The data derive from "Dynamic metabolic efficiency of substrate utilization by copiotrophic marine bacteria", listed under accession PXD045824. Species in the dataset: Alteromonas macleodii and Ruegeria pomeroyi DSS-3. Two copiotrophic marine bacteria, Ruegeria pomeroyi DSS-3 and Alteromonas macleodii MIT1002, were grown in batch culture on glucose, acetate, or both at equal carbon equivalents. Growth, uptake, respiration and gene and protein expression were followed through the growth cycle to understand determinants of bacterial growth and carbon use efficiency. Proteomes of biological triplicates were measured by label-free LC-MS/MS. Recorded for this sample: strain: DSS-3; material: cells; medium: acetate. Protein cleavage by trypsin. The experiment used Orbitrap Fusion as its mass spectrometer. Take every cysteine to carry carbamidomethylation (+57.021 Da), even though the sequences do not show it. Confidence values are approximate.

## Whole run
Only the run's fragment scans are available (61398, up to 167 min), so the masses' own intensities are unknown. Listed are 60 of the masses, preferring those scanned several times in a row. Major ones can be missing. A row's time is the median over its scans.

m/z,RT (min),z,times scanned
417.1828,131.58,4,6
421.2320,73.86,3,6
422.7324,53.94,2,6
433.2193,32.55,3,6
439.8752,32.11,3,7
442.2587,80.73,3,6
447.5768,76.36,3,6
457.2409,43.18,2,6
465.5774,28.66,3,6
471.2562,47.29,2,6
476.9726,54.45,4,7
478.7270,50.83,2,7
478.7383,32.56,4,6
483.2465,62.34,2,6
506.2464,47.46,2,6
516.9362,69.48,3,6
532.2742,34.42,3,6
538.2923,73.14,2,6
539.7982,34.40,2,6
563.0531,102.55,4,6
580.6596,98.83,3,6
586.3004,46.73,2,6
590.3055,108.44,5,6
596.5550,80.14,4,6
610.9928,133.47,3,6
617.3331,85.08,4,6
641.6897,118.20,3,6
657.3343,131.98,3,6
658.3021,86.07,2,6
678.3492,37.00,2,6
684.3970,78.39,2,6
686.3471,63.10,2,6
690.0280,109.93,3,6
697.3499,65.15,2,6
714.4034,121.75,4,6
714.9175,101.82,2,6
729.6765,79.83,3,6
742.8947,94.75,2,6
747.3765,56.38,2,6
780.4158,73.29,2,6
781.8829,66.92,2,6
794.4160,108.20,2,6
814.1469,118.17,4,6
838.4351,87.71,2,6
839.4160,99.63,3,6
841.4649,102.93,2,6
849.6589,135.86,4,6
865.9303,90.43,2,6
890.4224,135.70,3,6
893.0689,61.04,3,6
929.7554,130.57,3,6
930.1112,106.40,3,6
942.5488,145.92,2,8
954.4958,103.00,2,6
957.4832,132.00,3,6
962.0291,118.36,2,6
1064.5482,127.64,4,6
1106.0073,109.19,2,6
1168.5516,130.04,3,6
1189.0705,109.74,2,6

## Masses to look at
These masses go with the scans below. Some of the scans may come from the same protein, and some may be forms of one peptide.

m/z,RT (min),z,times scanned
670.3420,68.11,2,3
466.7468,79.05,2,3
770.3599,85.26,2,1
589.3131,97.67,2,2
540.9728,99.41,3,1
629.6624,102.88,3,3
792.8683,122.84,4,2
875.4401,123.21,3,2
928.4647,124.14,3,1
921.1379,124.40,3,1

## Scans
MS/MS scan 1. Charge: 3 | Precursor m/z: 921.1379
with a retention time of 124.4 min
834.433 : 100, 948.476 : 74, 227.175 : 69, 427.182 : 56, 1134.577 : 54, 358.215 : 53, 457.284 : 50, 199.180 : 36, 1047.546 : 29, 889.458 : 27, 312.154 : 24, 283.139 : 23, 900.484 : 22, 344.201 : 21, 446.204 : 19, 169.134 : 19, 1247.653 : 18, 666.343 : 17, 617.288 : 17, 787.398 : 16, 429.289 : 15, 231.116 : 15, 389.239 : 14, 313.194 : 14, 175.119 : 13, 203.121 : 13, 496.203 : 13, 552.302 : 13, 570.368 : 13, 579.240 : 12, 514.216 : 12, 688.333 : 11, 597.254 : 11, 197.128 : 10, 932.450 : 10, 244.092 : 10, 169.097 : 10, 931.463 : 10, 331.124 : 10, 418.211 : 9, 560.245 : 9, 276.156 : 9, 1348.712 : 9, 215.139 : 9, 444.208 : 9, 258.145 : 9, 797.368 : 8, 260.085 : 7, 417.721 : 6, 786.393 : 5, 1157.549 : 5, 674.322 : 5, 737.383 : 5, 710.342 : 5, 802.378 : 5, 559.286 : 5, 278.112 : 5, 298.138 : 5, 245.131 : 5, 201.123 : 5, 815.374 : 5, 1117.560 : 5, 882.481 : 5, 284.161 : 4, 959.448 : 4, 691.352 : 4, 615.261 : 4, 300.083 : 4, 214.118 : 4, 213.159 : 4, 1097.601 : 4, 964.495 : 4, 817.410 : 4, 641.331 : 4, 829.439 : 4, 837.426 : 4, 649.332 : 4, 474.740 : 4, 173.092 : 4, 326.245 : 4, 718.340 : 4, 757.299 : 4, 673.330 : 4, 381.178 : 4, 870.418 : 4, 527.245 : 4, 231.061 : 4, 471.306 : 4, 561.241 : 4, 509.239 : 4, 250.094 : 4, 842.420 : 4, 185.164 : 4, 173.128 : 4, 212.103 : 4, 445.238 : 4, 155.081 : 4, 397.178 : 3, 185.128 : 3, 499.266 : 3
Annotated peaks: {"276.16": "y2 +EK", "389.24": "y3 +L", "552.30": "y4 +Y", "666.34": "y5 +N", "737.38": "y6 +A", "834.43": "y7 +P", "417.72": "y7^2", "948.48": "y8 +N", "474.74": "y8^2", "1047.55": "y9 +V", "1134.58": "y10 +S", "1247.65": "y11 +L", "1348.71": "y12 +T", "931.46": "y17^2", "227.18": "b2 +IL", "358.22": "b3 +M", "457.28": "b4 +V", "570.37": "b5 +I", "900.48": "b9", "258.15": "y2-H2O", "817.41": "y7-NH3", "1117.56": "y10-NH3", "882.48": "b9-H2O", "199.18": "a2", "429.29": "a4", "169.10": "int. AP", "169.13": "int. PV-CO", "173.13": "int. IS-CO", "185.16": "int. VI-CO", "197.13": "int. PV", "201.12": "int. IS", "203.12": "int. MV-CO", "212.10": "int. NP", "213.16": "int. VI", "214.12": "int. VN", "215.14": "int. TL", "231.06": "int. DD", "231.12": "int. MV", "244.09": "int. DGA", "245.13": "int. LM", "260.09": "int. SDG", "278.11": "int. NY", "283.14": "int. NPA", "312.15": "int. PVD", "331.12": "int. SDGA", "344.20": "int. LMV", "427.18": "int. PVDD", "446.20": "int. PANY", "514.22": "int. PVDDS", "559.29": "int. PANYL", "615.26": "int. PVDDST", "688.33": "int. PANYLE"}
Candidate sequences:
  ILMVISDGAPVDDSTLSVNPANYLEK (confidence 0.99)
Protein: Cobaltochelatase subunit CobT (SPO2855, Q5LPJ3)

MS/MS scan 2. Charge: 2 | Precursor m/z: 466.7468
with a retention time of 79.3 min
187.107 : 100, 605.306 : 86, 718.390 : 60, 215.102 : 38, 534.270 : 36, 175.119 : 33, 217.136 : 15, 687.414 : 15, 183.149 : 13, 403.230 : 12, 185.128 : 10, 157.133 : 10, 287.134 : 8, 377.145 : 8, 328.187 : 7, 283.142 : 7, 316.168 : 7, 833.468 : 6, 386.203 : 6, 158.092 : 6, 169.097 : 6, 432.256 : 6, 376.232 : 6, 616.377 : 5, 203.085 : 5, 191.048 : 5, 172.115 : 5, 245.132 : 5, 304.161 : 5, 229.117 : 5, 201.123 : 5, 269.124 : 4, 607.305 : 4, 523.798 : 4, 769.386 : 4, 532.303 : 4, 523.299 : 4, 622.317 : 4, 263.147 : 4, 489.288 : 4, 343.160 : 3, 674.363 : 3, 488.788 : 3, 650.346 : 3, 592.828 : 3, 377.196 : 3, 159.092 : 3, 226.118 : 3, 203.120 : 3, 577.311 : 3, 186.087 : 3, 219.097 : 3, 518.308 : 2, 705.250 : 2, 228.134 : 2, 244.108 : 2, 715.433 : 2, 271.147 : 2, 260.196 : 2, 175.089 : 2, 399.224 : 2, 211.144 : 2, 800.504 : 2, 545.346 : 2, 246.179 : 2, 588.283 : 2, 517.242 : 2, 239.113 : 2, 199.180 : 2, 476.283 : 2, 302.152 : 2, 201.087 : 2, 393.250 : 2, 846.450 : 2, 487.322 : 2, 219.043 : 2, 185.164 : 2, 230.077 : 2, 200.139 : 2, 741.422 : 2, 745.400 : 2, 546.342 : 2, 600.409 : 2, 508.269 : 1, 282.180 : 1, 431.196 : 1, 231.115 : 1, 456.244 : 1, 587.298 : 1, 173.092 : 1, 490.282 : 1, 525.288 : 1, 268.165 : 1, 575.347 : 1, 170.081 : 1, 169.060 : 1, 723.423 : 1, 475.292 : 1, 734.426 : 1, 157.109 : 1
Annotated peaks: {"175.12": "y1 +R", "304.16": "y2 +E", "403.23": "y3 +V", "534.27": "y4 +M", "605.31": "y5 +A", "718.39": "y6 +I", "215.10": "b2 +DV", "328.19": "b3 +I", "399.22": "b4 +A", "157.11": "y1-H2O", "158.09": "y1-NH3", "287.13": "y2-NH3", "386.20": "y3-NH3", "517.24": "y4-NH3", "587.30": "y5-H2O", "588.28": "y5-NH3", "187.11": "a2", "157.13": "int. IA-CO", "175.09": "int. AM-CO", "185.13": "int. IA", "201.12": "int. VE-CO", "203.09": "int. AM", "203.12": "int. MV-CO", "229.12": "int. VE", "231.12": "int. MV", "302.15": "int. AMV", "316.17": "int. IAM", "431.20": "int. AMVE"}
Candidate sequences:
  DVIAMVER (confidence 0.99)
Protein: Cobaltochelatase subunit CobT (SPO2855, Q5LPJ3)

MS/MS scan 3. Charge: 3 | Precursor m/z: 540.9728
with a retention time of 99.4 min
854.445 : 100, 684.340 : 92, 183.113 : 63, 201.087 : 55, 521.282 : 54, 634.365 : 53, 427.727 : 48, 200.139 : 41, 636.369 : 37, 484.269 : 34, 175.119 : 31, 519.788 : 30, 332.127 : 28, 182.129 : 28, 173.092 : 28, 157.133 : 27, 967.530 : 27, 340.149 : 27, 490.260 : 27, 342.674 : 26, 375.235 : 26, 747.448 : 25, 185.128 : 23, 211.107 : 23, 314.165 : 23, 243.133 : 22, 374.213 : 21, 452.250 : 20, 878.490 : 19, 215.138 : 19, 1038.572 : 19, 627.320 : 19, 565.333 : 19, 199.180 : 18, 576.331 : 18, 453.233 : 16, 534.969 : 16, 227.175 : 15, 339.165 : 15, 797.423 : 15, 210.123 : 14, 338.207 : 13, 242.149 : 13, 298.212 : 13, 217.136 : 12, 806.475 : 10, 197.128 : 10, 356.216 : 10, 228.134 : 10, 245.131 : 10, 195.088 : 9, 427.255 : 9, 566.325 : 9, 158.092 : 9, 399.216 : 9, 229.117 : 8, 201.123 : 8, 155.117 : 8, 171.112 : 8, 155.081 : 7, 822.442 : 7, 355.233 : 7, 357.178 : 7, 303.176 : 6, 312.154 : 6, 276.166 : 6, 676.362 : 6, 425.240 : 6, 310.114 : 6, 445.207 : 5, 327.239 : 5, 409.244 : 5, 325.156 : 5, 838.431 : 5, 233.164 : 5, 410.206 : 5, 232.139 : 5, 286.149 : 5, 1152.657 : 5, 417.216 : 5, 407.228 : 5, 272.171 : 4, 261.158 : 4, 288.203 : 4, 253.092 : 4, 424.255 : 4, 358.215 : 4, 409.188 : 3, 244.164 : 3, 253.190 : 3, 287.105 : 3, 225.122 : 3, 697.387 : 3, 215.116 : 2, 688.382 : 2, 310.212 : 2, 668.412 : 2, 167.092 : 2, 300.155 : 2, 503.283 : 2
Annotated peaks: {"175.12": "y1 +R", "276.17": "y2 +T", "375.24": "y3 +V", "490.26": "y4 +D", "627.32": "y5 +H", "314.17": "y5^2", "684.34": "y6 +G", "342.67": "y6^2", "797.42": "y7 +I", "399.22": "y7^2", "854.45": "y8 +G", "427.73": "y8^2", "967.53": "y9 +I", "484.27": "y9^2", "1038.57": "y10 +A", "519.79": "y10^2", "576.33": "y11^2 +L", "697.39": "y13^2 +EL", "228.13": "b2 +QV", "357.18": "b3 +E", "566.33": "b11^2", "158.09": "y1-NH3", "688.38": "y13-H2O^2", "210.12": "b2-H2O", "211.11": "b2-NH3", "339.17": "b3-H2O", "340.15": "b3-NH3", "452.25": "b4-H2O", "453.23": "b4-NH3", "565.33": "b5-H2O", "636.37": "b6-H2O", "806.48": "b8-H2O", "200.14": "a2", "534.97": "parent-H2O^3", "157.13": "int. LA-CO", "167.09": "int. GH-CO", "171.11": "int. IG", "183.11": "int. VT-H2O", "185.13": "int. LA", "195.09": "int. GH", "199.18": "int. LL-CO", "201.12": "int. VT", "215.14": "int. EL-CO", "225.12": "int. EL-H2O", "227.18": "int. LL", "229.12": "int. VE", "242.15": "int. AIG", "243.13": "int. EL", "253.09": "int. HD", "298.21": "int. LLA", "310.11": "int. GHD", "338.21": "int. ELL-H2O", "355.23": "int. LAIG", "356.22": "int. ELL", "427.26": "int. ELLA"}
Candidate sequences:
  QVELLAIGIGHDVTR (confidence 0.99)
Protein: Cobaltochelatase subunit CobT (SPO2855, Q5LPJ3)
Probable co-eluting peptide: AEMLLFAAGR (2+), giving b2 201.09, y2 232.14, y3 303.18, b3 332.13, y4 374.21, y5 521.28, y6 634.37, y7 747.45, y8 878.49

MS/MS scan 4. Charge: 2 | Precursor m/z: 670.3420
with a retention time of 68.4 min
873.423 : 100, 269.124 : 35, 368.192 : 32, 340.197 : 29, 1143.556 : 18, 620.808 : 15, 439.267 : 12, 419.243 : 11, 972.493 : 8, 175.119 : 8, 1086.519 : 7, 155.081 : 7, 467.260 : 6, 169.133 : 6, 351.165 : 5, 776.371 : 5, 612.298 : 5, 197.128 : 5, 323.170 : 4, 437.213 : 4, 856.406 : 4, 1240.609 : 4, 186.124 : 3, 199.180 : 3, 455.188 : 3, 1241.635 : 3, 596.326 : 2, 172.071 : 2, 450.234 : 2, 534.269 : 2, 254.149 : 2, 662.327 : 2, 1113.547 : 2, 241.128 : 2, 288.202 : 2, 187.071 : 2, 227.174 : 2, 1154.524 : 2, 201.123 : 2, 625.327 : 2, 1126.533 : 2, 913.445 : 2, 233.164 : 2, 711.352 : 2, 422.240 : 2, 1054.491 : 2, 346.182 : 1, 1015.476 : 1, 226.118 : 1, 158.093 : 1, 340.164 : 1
Annotated peaks: {"175.12": "y1 +R", "288.20": "y2 +L", "419.24": "y3 +M", "534.27": "y4 +D", "662.33": "y5 +Q", "776.37": "y6 +N", "873.42": "y7 +P", "437.21": "y7^2", "972.49": "y8 +V", "1143.56": "y10 +GN", "1240.61": "y11 +P", "620.81": "y11^2", "197.13": "b2 +VP", "254.15": "b3 +G", "368.19": "b4 +N", "467.26": "b5 +V", "158.09": "y1-NH3", "1126.53": "y10-NH3", "612.30": "y11-NH3^2", "351.17": "b4-NH3", "450.23": "b5-NH3", "169.13": "a2", "340.20": "a4", "439.27": "a5", "155.08": "int. PG", "172.07": "int. GN", "269.12": "int. PGN", "340.16": "int. PNQ", "455.19": "int. PNQD"}
Candidate sequences:
  VPGNVPNQDMLR (confidence 0.99)
Protein: Lysine--tRNA ligase (lysS, Q5LW87)

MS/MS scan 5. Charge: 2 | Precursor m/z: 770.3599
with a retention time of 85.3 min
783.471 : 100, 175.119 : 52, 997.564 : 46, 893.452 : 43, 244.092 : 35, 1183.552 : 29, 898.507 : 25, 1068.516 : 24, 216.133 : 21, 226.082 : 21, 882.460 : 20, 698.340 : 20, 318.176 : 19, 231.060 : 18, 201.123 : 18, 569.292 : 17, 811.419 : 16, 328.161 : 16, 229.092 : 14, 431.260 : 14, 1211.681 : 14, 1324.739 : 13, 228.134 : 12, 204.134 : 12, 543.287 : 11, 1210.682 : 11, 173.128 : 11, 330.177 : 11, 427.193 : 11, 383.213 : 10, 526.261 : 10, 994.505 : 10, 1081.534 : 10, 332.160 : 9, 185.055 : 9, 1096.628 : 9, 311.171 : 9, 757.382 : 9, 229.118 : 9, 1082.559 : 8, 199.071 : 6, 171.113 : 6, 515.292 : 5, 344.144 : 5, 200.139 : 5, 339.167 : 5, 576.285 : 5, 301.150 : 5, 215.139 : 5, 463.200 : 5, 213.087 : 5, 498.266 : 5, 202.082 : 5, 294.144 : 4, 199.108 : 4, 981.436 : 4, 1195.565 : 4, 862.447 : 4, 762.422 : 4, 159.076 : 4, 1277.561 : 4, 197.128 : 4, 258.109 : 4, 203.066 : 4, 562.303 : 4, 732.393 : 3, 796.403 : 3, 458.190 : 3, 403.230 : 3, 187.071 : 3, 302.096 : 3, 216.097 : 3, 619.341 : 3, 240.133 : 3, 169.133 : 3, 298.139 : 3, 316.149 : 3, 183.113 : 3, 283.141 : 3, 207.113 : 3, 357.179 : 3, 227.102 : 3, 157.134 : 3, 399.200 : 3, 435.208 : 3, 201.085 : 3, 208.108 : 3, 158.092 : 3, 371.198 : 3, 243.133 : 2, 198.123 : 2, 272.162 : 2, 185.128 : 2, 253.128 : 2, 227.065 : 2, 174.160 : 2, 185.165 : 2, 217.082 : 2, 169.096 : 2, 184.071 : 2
Annotated peaks: {"175.12": "y1 +R", "383.21": "y3 +AH", "569.29": "y4 +W", "698.34": "y5 +E", "811.42": "y6 +L", "882.46": "y7 +A", "1068.52": "y9 +GE", "1183.55": "y10 +D", "244.09": "b2 +EN", "357.18": "b3 +I", "158.09": "y1-NH3", "526.26": "y9-NH3^2", "226.08": "b2-H2O", "227.07": "b2-NH3", "339.17": "b3-H2O", "216.10": "a2", "258.11": "int. GEA", "302.10": "int. DGE"}
Candidate sequences:
  ENIDGEALEWAHR (confidence 0.99)
Protein: Cobaltochelatase subunit CobT (SPO2855, Q5LPJ3)
Probable co-eluting peptide: DDINSTPSFMINGK (2+), giving y2 204.13, b2 231.06, y3 318.18, b3 344.14, y4 431.26, b4 458.19, y5 562.30, y7 796.40, y8 893.45, y9 994.51, y10 1081.53

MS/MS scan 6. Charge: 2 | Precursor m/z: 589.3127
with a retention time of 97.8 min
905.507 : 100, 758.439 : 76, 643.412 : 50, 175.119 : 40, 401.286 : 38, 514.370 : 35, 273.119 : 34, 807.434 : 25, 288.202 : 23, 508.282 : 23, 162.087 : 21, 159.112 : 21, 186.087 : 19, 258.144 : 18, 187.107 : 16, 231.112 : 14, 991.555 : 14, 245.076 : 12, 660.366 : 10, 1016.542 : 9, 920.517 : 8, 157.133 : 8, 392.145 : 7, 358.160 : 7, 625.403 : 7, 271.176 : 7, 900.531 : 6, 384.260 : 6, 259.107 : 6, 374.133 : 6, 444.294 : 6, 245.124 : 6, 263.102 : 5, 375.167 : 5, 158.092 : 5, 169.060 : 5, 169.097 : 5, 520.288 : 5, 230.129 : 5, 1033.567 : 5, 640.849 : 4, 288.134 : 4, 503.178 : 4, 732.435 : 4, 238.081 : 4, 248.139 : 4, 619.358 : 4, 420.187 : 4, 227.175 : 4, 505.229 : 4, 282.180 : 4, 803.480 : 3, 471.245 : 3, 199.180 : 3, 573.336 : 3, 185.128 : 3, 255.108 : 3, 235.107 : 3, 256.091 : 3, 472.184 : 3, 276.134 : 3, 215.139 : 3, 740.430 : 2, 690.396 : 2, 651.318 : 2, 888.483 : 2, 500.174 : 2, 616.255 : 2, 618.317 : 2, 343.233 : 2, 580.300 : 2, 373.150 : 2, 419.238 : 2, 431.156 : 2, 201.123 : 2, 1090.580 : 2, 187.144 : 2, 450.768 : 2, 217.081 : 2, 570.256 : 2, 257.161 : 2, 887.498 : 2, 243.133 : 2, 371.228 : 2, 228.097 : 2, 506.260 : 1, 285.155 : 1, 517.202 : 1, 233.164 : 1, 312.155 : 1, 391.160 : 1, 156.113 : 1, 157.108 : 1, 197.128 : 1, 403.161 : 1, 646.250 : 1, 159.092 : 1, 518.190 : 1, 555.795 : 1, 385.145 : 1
Annotated peaks: {"175.12": "y1 +R", "288.20": "y2 +L", "401.29": "y3 +L", "514.37": "y4 +I", "643.41": "y5 +E", "758.44": "y6 +D", "905.51": "y7 +F", "1033.57": "y8 +Q", "1090.58": "y9 +G", "273.12": "b3 +SGQ", "420.19": "b4 +F", "157.11": "y1-H2O", "158.09": "y1-NH3", "271.18": "y2-NH3", "384.26": "y3-NH3", "625.40": "y5-H2O", "740.43": "y6-H2O", "887.50": "y7-H2O", "888.48": "y7-NH3", "1016.54": "y8-NH3", "508.28": "y8-H2O^2", "255.11": "b3-H2O", "256.09": "b3-NH3", "403.16": "b4-NH3", "517.20": "b5-H2O", "518.19": "b5-NH3", "646.25": "b6-H2O", "245.12": "a3", "186.09": "int. GQ", "199.18": "int. IL-CO", "215.14": "int. EI-CO", "217.08": "int. DE-CO", "227.18": "int. IL", "235.11": "int. FD-CO", "243.13": "int. EI", "245.08": "int. DE", "248.14": "int. QF-CO", "263.10": "int. FD", "276.13": "int. QF", "358.16": "int. DEI", "374.13": "int. FDE-H2O", "391.16": "int. QFD", "392.15": "int. FDE", "471.25": "int. DEIL", "505.23": "int. FDEI"}
Candidate sequences:
  SGQFDEILLR (confidence 0.99)
Protein: Lysine--tRNA ligase (lysS, Q5LW87)
Probable co-eluting peptide: GSMPALVTPFR (2+), giving b4 373.15, y3 419.24, y4 520.29, y5 619.36, y6 732.44, y7 803.48, y8 900.53

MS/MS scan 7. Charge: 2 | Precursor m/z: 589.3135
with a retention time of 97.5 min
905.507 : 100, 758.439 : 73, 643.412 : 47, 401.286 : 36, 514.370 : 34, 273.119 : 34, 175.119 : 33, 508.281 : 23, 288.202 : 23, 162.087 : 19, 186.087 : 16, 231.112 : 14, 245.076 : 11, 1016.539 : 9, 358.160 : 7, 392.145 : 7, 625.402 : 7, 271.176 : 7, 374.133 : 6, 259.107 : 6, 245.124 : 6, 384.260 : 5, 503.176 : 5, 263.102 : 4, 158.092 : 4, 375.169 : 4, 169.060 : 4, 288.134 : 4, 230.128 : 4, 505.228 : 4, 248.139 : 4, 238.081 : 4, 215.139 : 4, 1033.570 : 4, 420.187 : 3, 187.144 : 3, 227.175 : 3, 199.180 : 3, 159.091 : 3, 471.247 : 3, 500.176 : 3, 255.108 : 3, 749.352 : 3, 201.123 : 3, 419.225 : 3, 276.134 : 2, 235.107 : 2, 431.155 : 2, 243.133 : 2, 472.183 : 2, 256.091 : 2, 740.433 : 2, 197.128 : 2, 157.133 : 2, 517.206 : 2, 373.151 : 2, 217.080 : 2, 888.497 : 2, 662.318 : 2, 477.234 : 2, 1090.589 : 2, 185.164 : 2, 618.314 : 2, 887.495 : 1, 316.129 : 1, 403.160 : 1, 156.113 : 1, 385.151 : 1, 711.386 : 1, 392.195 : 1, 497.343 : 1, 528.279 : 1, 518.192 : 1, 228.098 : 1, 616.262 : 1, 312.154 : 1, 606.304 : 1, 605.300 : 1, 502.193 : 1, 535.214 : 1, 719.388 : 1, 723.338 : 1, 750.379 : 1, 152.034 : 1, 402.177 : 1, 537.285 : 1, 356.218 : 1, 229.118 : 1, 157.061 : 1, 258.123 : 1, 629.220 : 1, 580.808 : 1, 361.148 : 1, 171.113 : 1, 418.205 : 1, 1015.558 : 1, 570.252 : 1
The same precursor as scan 6 and at about the same time. Recurring here: scan 6's y2, y3, y4, y5, y6, y7, y8 and y9.
Annotated peaks: {"175.12": "y1 +R", "288.20": "y2 +L", "401.29": "y3 +L", "514.37": "y4 +I", "643.41": "y5 +E", "758.44": "y6 +D", "905.51": "y7 +F", "1033.57": "y8 +Q", "1090.59": "y9 +G", "273.12": "b3 +SGQ", "420.19": "b4 +F", "535.21": "b5 +D", "158.09": "y1-NH3", "271.18": "y2-NH3", "384.26": "y3-NH3", "497.34": "y4-NH3", "625.40": "y5-H2O", "740.43": "y6-H2O", "887.50": "y7-H2O", "1015.56": "y8-H2O", "1016.54": "y8-NH3", "508.28": "y8-H2O^2", "537.29": "y9-NH3^2", "255.11": "b3-H2O", "256.09": "b3-NH3", "402.18": "b4-H2O", "403.16": "b4-NH3", "517.21": "b5-H2O", "518.19": "b5-NH3", "245.12": "a3", "392.20": "a4", "186.09": "int. GQ", "199.18": "int. IL-CO", "215.14": "int. EI-CO", "217.08": "int. DE-CO", "227.18": "int. IL", "235.11": "int. FD-CO", "243.13": "int. EI", "245.08": "int. DE", "248.14": "int. QF-CO", "263.10": "int. FD", "276.13": "int. QF", "356.22": "int. EIL", "358.16": "int. DEI", "374.13": "int. FDE-H2O", "392.15": "int. FDE", "471.25": "int. DEIL", "505.23": "int. FDEI"}
Candidate sequences:
  SGQFDEILLR (confidence 0.99)
Protein: Lysine--tRNA ligase (lysS, Q5LW87)

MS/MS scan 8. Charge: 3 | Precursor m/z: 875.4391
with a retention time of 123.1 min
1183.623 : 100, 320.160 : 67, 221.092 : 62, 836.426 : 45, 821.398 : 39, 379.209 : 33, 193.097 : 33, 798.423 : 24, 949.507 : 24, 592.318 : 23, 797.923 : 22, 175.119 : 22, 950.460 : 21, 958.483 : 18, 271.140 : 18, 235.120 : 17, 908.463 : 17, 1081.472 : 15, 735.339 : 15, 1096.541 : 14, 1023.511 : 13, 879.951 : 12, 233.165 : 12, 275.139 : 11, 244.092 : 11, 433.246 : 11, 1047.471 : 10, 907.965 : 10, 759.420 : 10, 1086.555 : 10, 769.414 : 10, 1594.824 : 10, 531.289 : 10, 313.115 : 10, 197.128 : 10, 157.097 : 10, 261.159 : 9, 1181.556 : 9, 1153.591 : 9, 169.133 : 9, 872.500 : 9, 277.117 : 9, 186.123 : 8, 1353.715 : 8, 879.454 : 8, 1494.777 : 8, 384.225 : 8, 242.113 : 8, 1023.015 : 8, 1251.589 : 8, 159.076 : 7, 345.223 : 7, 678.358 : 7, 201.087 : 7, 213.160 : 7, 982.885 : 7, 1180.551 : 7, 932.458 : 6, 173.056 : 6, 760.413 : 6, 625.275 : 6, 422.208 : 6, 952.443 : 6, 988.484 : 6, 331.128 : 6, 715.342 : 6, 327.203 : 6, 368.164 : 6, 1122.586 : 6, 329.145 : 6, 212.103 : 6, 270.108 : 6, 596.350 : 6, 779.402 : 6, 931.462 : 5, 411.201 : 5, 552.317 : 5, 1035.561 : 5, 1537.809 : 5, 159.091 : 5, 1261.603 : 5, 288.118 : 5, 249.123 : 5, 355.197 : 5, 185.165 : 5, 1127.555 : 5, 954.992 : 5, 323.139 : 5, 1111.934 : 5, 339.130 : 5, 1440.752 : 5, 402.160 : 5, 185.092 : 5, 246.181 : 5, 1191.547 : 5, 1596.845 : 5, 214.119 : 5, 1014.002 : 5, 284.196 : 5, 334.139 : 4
Annotated peaks: {"175.12": "y1 +R", "345.22": "y3 +VA", "531.29": "y5 +GE", "678.36": "y6 +F", "779.40": "y7 +T", "836.43": "y8 +G", "949.51": "y9 +I", "1086.56": "y10 +H", "1183.62": "y11 +P", "592.32": "y11^2", "1353.72": "y13 +GL", "1440.75": "y14 +S", "1537.81": "y15 +P", "769.41": "y15^2", "1594.82": "y16 +G", "797.92": "y16^2", "879.45": "y17^2 +Y", "907.97": "y18^2 +G", "958.48": "y19^2 +T", "1023.02": "y20^2 +E", "1096.54": "y21^2 +F", "221.09": "b2 +GY", "320.16": "b3 +V", "433.25": "b4 +L", "760.41": "y15-H2O^2", "1014.00": "y20-H2O^2", "193.10": "a2", "157.10": "int. PS-CO", "159.08": "int. TG", "185.09": "int. PS", "185.17": "int. VL-CO", "213.16": "int. VL", "233.17": "int. LF-CO", "235.12": "int. PH", "242.11": "int. GPS", "249.12": "int. TF", "261.16": "int. LF", "270.11": "int. ETG-H2O", "277.12": "int. FE", "288.12": "int. ETG", "334.14": "int. FGE", "355.20": "int. PSGL", "798.42": "y16^2 isotope", "879.95": "y17^2 isotope", "908.46": "y18^2 isotope", "1023.51": "y20^2 isotope"}
Candidate sequences:
  GYVLFETGYGPSGLPHIGTFGEVAR (confidence 0.99)
Protein: Lysine--tRNA ligase (lysS, Q5LW87)

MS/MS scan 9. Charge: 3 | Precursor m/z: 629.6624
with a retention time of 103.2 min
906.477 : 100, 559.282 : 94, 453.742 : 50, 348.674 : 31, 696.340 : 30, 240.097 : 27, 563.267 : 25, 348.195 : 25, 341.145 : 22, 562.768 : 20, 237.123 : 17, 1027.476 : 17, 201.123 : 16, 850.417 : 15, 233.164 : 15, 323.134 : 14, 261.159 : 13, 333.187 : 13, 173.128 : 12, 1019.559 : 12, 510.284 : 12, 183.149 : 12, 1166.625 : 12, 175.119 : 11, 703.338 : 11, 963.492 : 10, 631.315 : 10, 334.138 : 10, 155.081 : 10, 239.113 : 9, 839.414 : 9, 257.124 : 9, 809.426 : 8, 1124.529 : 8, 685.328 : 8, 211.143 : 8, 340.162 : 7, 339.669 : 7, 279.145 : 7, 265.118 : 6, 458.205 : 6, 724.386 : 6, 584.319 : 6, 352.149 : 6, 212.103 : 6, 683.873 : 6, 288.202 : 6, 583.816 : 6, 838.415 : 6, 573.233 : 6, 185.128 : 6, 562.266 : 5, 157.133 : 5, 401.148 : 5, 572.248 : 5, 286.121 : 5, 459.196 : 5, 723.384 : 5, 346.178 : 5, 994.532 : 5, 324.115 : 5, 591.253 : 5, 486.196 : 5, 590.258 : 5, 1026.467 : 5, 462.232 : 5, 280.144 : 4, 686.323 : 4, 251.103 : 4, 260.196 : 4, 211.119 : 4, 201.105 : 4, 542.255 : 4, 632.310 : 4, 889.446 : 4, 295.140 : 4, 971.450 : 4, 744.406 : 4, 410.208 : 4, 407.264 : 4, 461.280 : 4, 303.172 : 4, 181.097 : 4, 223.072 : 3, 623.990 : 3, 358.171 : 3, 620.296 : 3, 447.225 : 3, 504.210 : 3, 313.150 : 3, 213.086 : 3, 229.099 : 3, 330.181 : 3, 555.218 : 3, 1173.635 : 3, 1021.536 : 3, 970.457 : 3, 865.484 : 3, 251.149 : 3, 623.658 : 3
Annotated peaks: {"175.12": "y1 +R", "333.19": "y3 +TG", "462.23": "y4 +E", "559.28": "y5 +P", "280.14": "y5^2", "696.34": "y6 +H", "348.67": "y6^2", "809.43": "y7 +I", "906.48": "y8 +P", "453.74": "y8^2", "1019.56": "y9 +L", "510.28": "y9^2", "1166.63": "y10 +F", "583.82": "y10^2", "683.87": "y12^2 +SI", "257.12": "b2 +QQ", "358.17": "b3 +T", "542.26": "y5-NH3", "339.67": "y6-H2O^2", "889.45": "y8-NH3", "239.11": "b2-H2O", "240.10": "b2-NH3", "340.16": "b3-H2O", "341.15": "b3-NH3", "504.21": "b4-NH3", "590.26": "b5-H2O", "703.34": "b6-H2O", "963.49": "b8-H2O", "1173.64": "b10-H2O", "623.66": "parent-H2O^3", "623.99": "parent-NH3^3", "173.13": "int. SI-CO", "183.15": "int. LP-CO", "201.12": "int. SI", "211.14": "int. LP", "233.16": "int. IF-CO", "237.12": "int. TY-CO", "251.10": "int. YS", "251.15": "int. IH", "261.16": "int. IF", "265.12": "int. TY", "334.14": "int. TYS-H2O", "352.15": "int. TYS", "584.32": "y10^2 isotope"}
Candidate sequences:
  QQTYSIFLPIHPETGR (confidence 0.99)
Protein: Lysine--tRNA ligase (lysS, Q5LW87)

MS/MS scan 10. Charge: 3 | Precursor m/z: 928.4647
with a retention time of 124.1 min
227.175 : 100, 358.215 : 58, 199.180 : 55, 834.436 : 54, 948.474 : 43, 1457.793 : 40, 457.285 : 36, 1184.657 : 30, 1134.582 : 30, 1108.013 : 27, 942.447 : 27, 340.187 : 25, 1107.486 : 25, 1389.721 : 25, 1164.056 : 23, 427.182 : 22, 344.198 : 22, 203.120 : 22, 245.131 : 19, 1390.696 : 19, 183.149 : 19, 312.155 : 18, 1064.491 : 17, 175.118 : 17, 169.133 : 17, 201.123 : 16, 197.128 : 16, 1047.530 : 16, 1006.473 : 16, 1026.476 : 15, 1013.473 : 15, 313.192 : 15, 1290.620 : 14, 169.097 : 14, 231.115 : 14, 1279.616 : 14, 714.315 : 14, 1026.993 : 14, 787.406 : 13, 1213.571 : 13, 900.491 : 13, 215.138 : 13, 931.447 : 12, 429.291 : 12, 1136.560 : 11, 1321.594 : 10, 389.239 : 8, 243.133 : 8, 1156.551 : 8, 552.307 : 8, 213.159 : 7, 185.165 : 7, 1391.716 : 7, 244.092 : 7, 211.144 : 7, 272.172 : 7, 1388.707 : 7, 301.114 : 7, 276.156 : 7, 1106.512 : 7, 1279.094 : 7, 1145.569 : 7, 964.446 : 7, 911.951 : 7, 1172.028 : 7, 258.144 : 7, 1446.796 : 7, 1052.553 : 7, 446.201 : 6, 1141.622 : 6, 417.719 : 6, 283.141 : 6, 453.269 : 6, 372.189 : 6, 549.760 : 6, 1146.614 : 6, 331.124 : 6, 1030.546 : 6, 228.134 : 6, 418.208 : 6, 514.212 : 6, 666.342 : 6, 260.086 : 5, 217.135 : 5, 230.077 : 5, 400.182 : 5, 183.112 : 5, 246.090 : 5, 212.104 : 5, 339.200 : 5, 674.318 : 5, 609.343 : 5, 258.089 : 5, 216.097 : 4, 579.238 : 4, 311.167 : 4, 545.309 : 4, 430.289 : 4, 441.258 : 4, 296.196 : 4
Relative to scan 1, this peptide measures about 21.98 Da heavier. Shared peaks include scan 1's y3, y4, y5, y7, y7^2, y8, y9 and y10. Moved by the same mass, divided by the ion's charge: that scan's y17^2 to 942.45.
Annotated peaks: {"276.16": "y2 +EK", "389.24": "y3 +L", "552.31": "y4 +Y", "666.34": "y5 +N", "834.44": "y7 +PA", "417.72": "y7^2", "948.47": "y8 +N", "1047.53": "y9 +V", "1134.58": "y10 +S", "942.45": "y17^2", "1006.47": "y19^2 +GA", "1164.06": "y22^2 +ISD", "1213.57": "y23^2 +V", "1279.09": "y24^2 +M", "227.18": "b2 +IL", "358.22": "b3 +M", "457.29": "b4 +V", "900.49": "b9", "258.14": "y2-H2O", "931.45": "y8-NH3", "199.18": "a2", "429.29": "a4", "244.09": "int. DGA", "260.09": "int. SDG", "283.14": "int. NPA", "331.12": "int. SDGA", "344.20": "int. LMV", "446.20": "int. PANY"}
Candidate sequences:
  ILMVISDGAPVDDSTLSVNPANYLEK plus a sodium ion in place of a proton (+21.982 Da), site not determined (confidence 0.90)
Protein: Cobaltochelatase subunit CobT (SPO2855, Q5LPJ3)

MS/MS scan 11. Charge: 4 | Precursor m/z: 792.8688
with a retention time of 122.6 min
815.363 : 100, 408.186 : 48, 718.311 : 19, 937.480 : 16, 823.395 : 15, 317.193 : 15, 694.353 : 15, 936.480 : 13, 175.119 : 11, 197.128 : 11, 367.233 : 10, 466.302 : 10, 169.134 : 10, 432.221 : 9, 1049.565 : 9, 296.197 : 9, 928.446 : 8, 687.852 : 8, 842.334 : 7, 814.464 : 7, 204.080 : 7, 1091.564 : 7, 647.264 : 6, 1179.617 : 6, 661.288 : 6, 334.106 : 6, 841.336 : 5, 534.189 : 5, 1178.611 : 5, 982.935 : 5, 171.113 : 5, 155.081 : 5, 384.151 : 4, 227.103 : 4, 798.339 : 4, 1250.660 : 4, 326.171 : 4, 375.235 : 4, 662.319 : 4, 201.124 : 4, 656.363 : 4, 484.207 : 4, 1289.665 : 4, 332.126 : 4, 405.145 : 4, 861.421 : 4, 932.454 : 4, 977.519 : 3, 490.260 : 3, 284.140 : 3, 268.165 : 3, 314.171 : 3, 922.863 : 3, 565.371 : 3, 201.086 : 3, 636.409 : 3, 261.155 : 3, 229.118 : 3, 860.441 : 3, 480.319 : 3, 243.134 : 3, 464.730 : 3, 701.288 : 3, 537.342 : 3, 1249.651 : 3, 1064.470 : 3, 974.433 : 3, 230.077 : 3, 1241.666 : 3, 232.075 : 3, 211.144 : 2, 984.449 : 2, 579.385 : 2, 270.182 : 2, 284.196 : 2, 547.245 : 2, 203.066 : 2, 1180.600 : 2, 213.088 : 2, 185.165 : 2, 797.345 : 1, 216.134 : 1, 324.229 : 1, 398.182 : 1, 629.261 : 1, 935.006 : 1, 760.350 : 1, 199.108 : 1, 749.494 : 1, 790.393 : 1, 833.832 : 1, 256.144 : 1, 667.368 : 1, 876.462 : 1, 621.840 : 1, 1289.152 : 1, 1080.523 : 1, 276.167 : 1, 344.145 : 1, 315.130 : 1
Annotated peaks: none made
Candidate sequences: no peptide assigned

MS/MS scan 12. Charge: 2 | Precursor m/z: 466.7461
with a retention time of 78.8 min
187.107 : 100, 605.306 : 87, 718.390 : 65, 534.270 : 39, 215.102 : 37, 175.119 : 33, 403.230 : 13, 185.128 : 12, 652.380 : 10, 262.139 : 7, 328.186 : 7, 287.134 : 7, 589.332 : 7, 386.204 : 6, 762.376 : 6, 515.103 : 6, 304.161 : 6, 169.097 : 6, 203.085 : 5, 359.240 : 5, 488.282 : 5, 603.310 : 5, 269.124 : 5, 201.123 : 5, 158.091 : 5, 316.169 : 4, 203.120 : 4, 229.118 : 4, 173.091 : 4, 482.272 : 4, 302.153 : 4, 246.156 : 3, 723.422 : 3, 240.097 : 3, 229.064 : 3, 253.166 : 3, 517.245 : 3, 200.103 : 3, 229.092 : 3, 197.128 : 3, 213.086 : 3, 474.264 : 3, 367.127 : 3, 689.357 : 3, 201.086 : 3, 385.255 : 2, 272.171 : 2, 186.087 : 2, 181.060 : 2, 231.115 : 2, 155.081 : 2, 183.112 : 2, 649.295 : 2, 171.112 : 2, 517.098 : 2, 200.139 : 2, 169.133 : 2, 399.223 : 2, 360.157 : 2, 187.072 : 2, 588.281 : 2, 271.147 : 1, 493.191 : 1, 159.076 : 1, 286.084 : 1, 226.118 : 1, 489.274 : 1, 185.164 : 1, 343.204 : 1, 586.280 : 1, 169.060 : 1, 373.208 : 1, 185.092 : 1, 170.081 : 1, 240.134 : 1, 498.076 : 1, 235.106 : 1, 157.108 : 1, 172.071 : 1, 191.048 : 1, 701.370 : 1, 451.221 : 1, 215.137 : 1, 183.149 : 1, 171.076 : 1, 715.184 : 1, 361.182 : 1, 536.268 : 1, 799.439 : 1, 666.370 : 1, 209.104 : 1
Same precursor as scan 2. The peaks in common include that scan's b3, b4, y1, y2, y3, y4, y5 and y6.
Annotated peaks: {"175.12": "y1 +R", "304.16": "y2 +E", "403.23": "y3 +V", "534.27": "y4 +M", "605.31": "y5 +A", "718.39": "y6 +I", "215.10": "b2 +DV", "328.19": "b3 +I", "399.22": "b4 +A", "157.11": "y1-H2O", "158.09": "y1-NH3", "287.13": "y2-NH3", "386.20": "y3-NH3", "517.25": "y4-NH3", "588.28": "y5-NH3", "701.37": "y6-NH3", "187.11": "a2", "185.13": "int. IA", "201.12": "int. VE-CO", "203.09": "int. AM", "203.12": "int. MV-CO", "229.12": "int. VE", "231.12": "int. MV", "302.15": "int. AMV", "316.17": "int. IAM", "360.16": "int. MVE"}
Candidate sequences:
  DVIAMVER (confidence 0.99)
Protein: Cobaltochelatase subunit CobT (SPO2855, Q5LPJ3)

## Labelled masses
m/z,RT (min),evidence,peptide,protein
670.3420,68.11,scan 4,VPGNVPNQDMLR,lysS
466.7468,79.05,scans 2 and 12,DVIAMVER,Cobaltochelatase subunit CobT (Q5LPJ3)
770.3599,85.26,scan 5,ENIDGEALEWAHR,Cobaltochelatase subunit CobT (Q5LPJ3)
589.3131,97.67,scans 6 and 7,SGQFDEILLR,lysS
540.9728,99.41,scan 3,QVELLAIGIGHDVTR,Cobaltochelatase subunit CobT (Q5LPJ3)
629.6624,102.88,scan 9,QQTYSIFLPIHPETGR,lysS
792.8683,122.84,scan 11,unlabelled,-
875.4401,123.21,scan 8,GYVLFETGYGPSGLPHIGTFGEVAR,lysS
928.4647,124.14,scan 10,ILMVISDGAPVDDSTLSVNPANYLEK with a sodium ion in place of a proton (+21.982 Da); the site is not settled,Cobaltochelatase subunit CobT (Q5LPJ3)
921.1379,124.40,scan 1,ILMVISDGAPVDDSTLSVNPANYLEK,Cobaltochelatase subunit CobT (Q5LPJ3)

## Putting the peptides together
- Scans 1, 2, 3, 5, 10 and 12: 4 peptides of Cobaltochelatase subunit CobT (SPO2855, Q5LPJ3). These scans cover residues 506-518, 529-554, 558-565 and 568-582 of its 625 residues.
- Scans 4, 6, 7, 8 and 9: 4 peptides of Lysine--tRNA ligase (lysS, Q5LW87). These scans cover residues 58-82, 113-124, 174-183 and 204-219 of its 548 residues.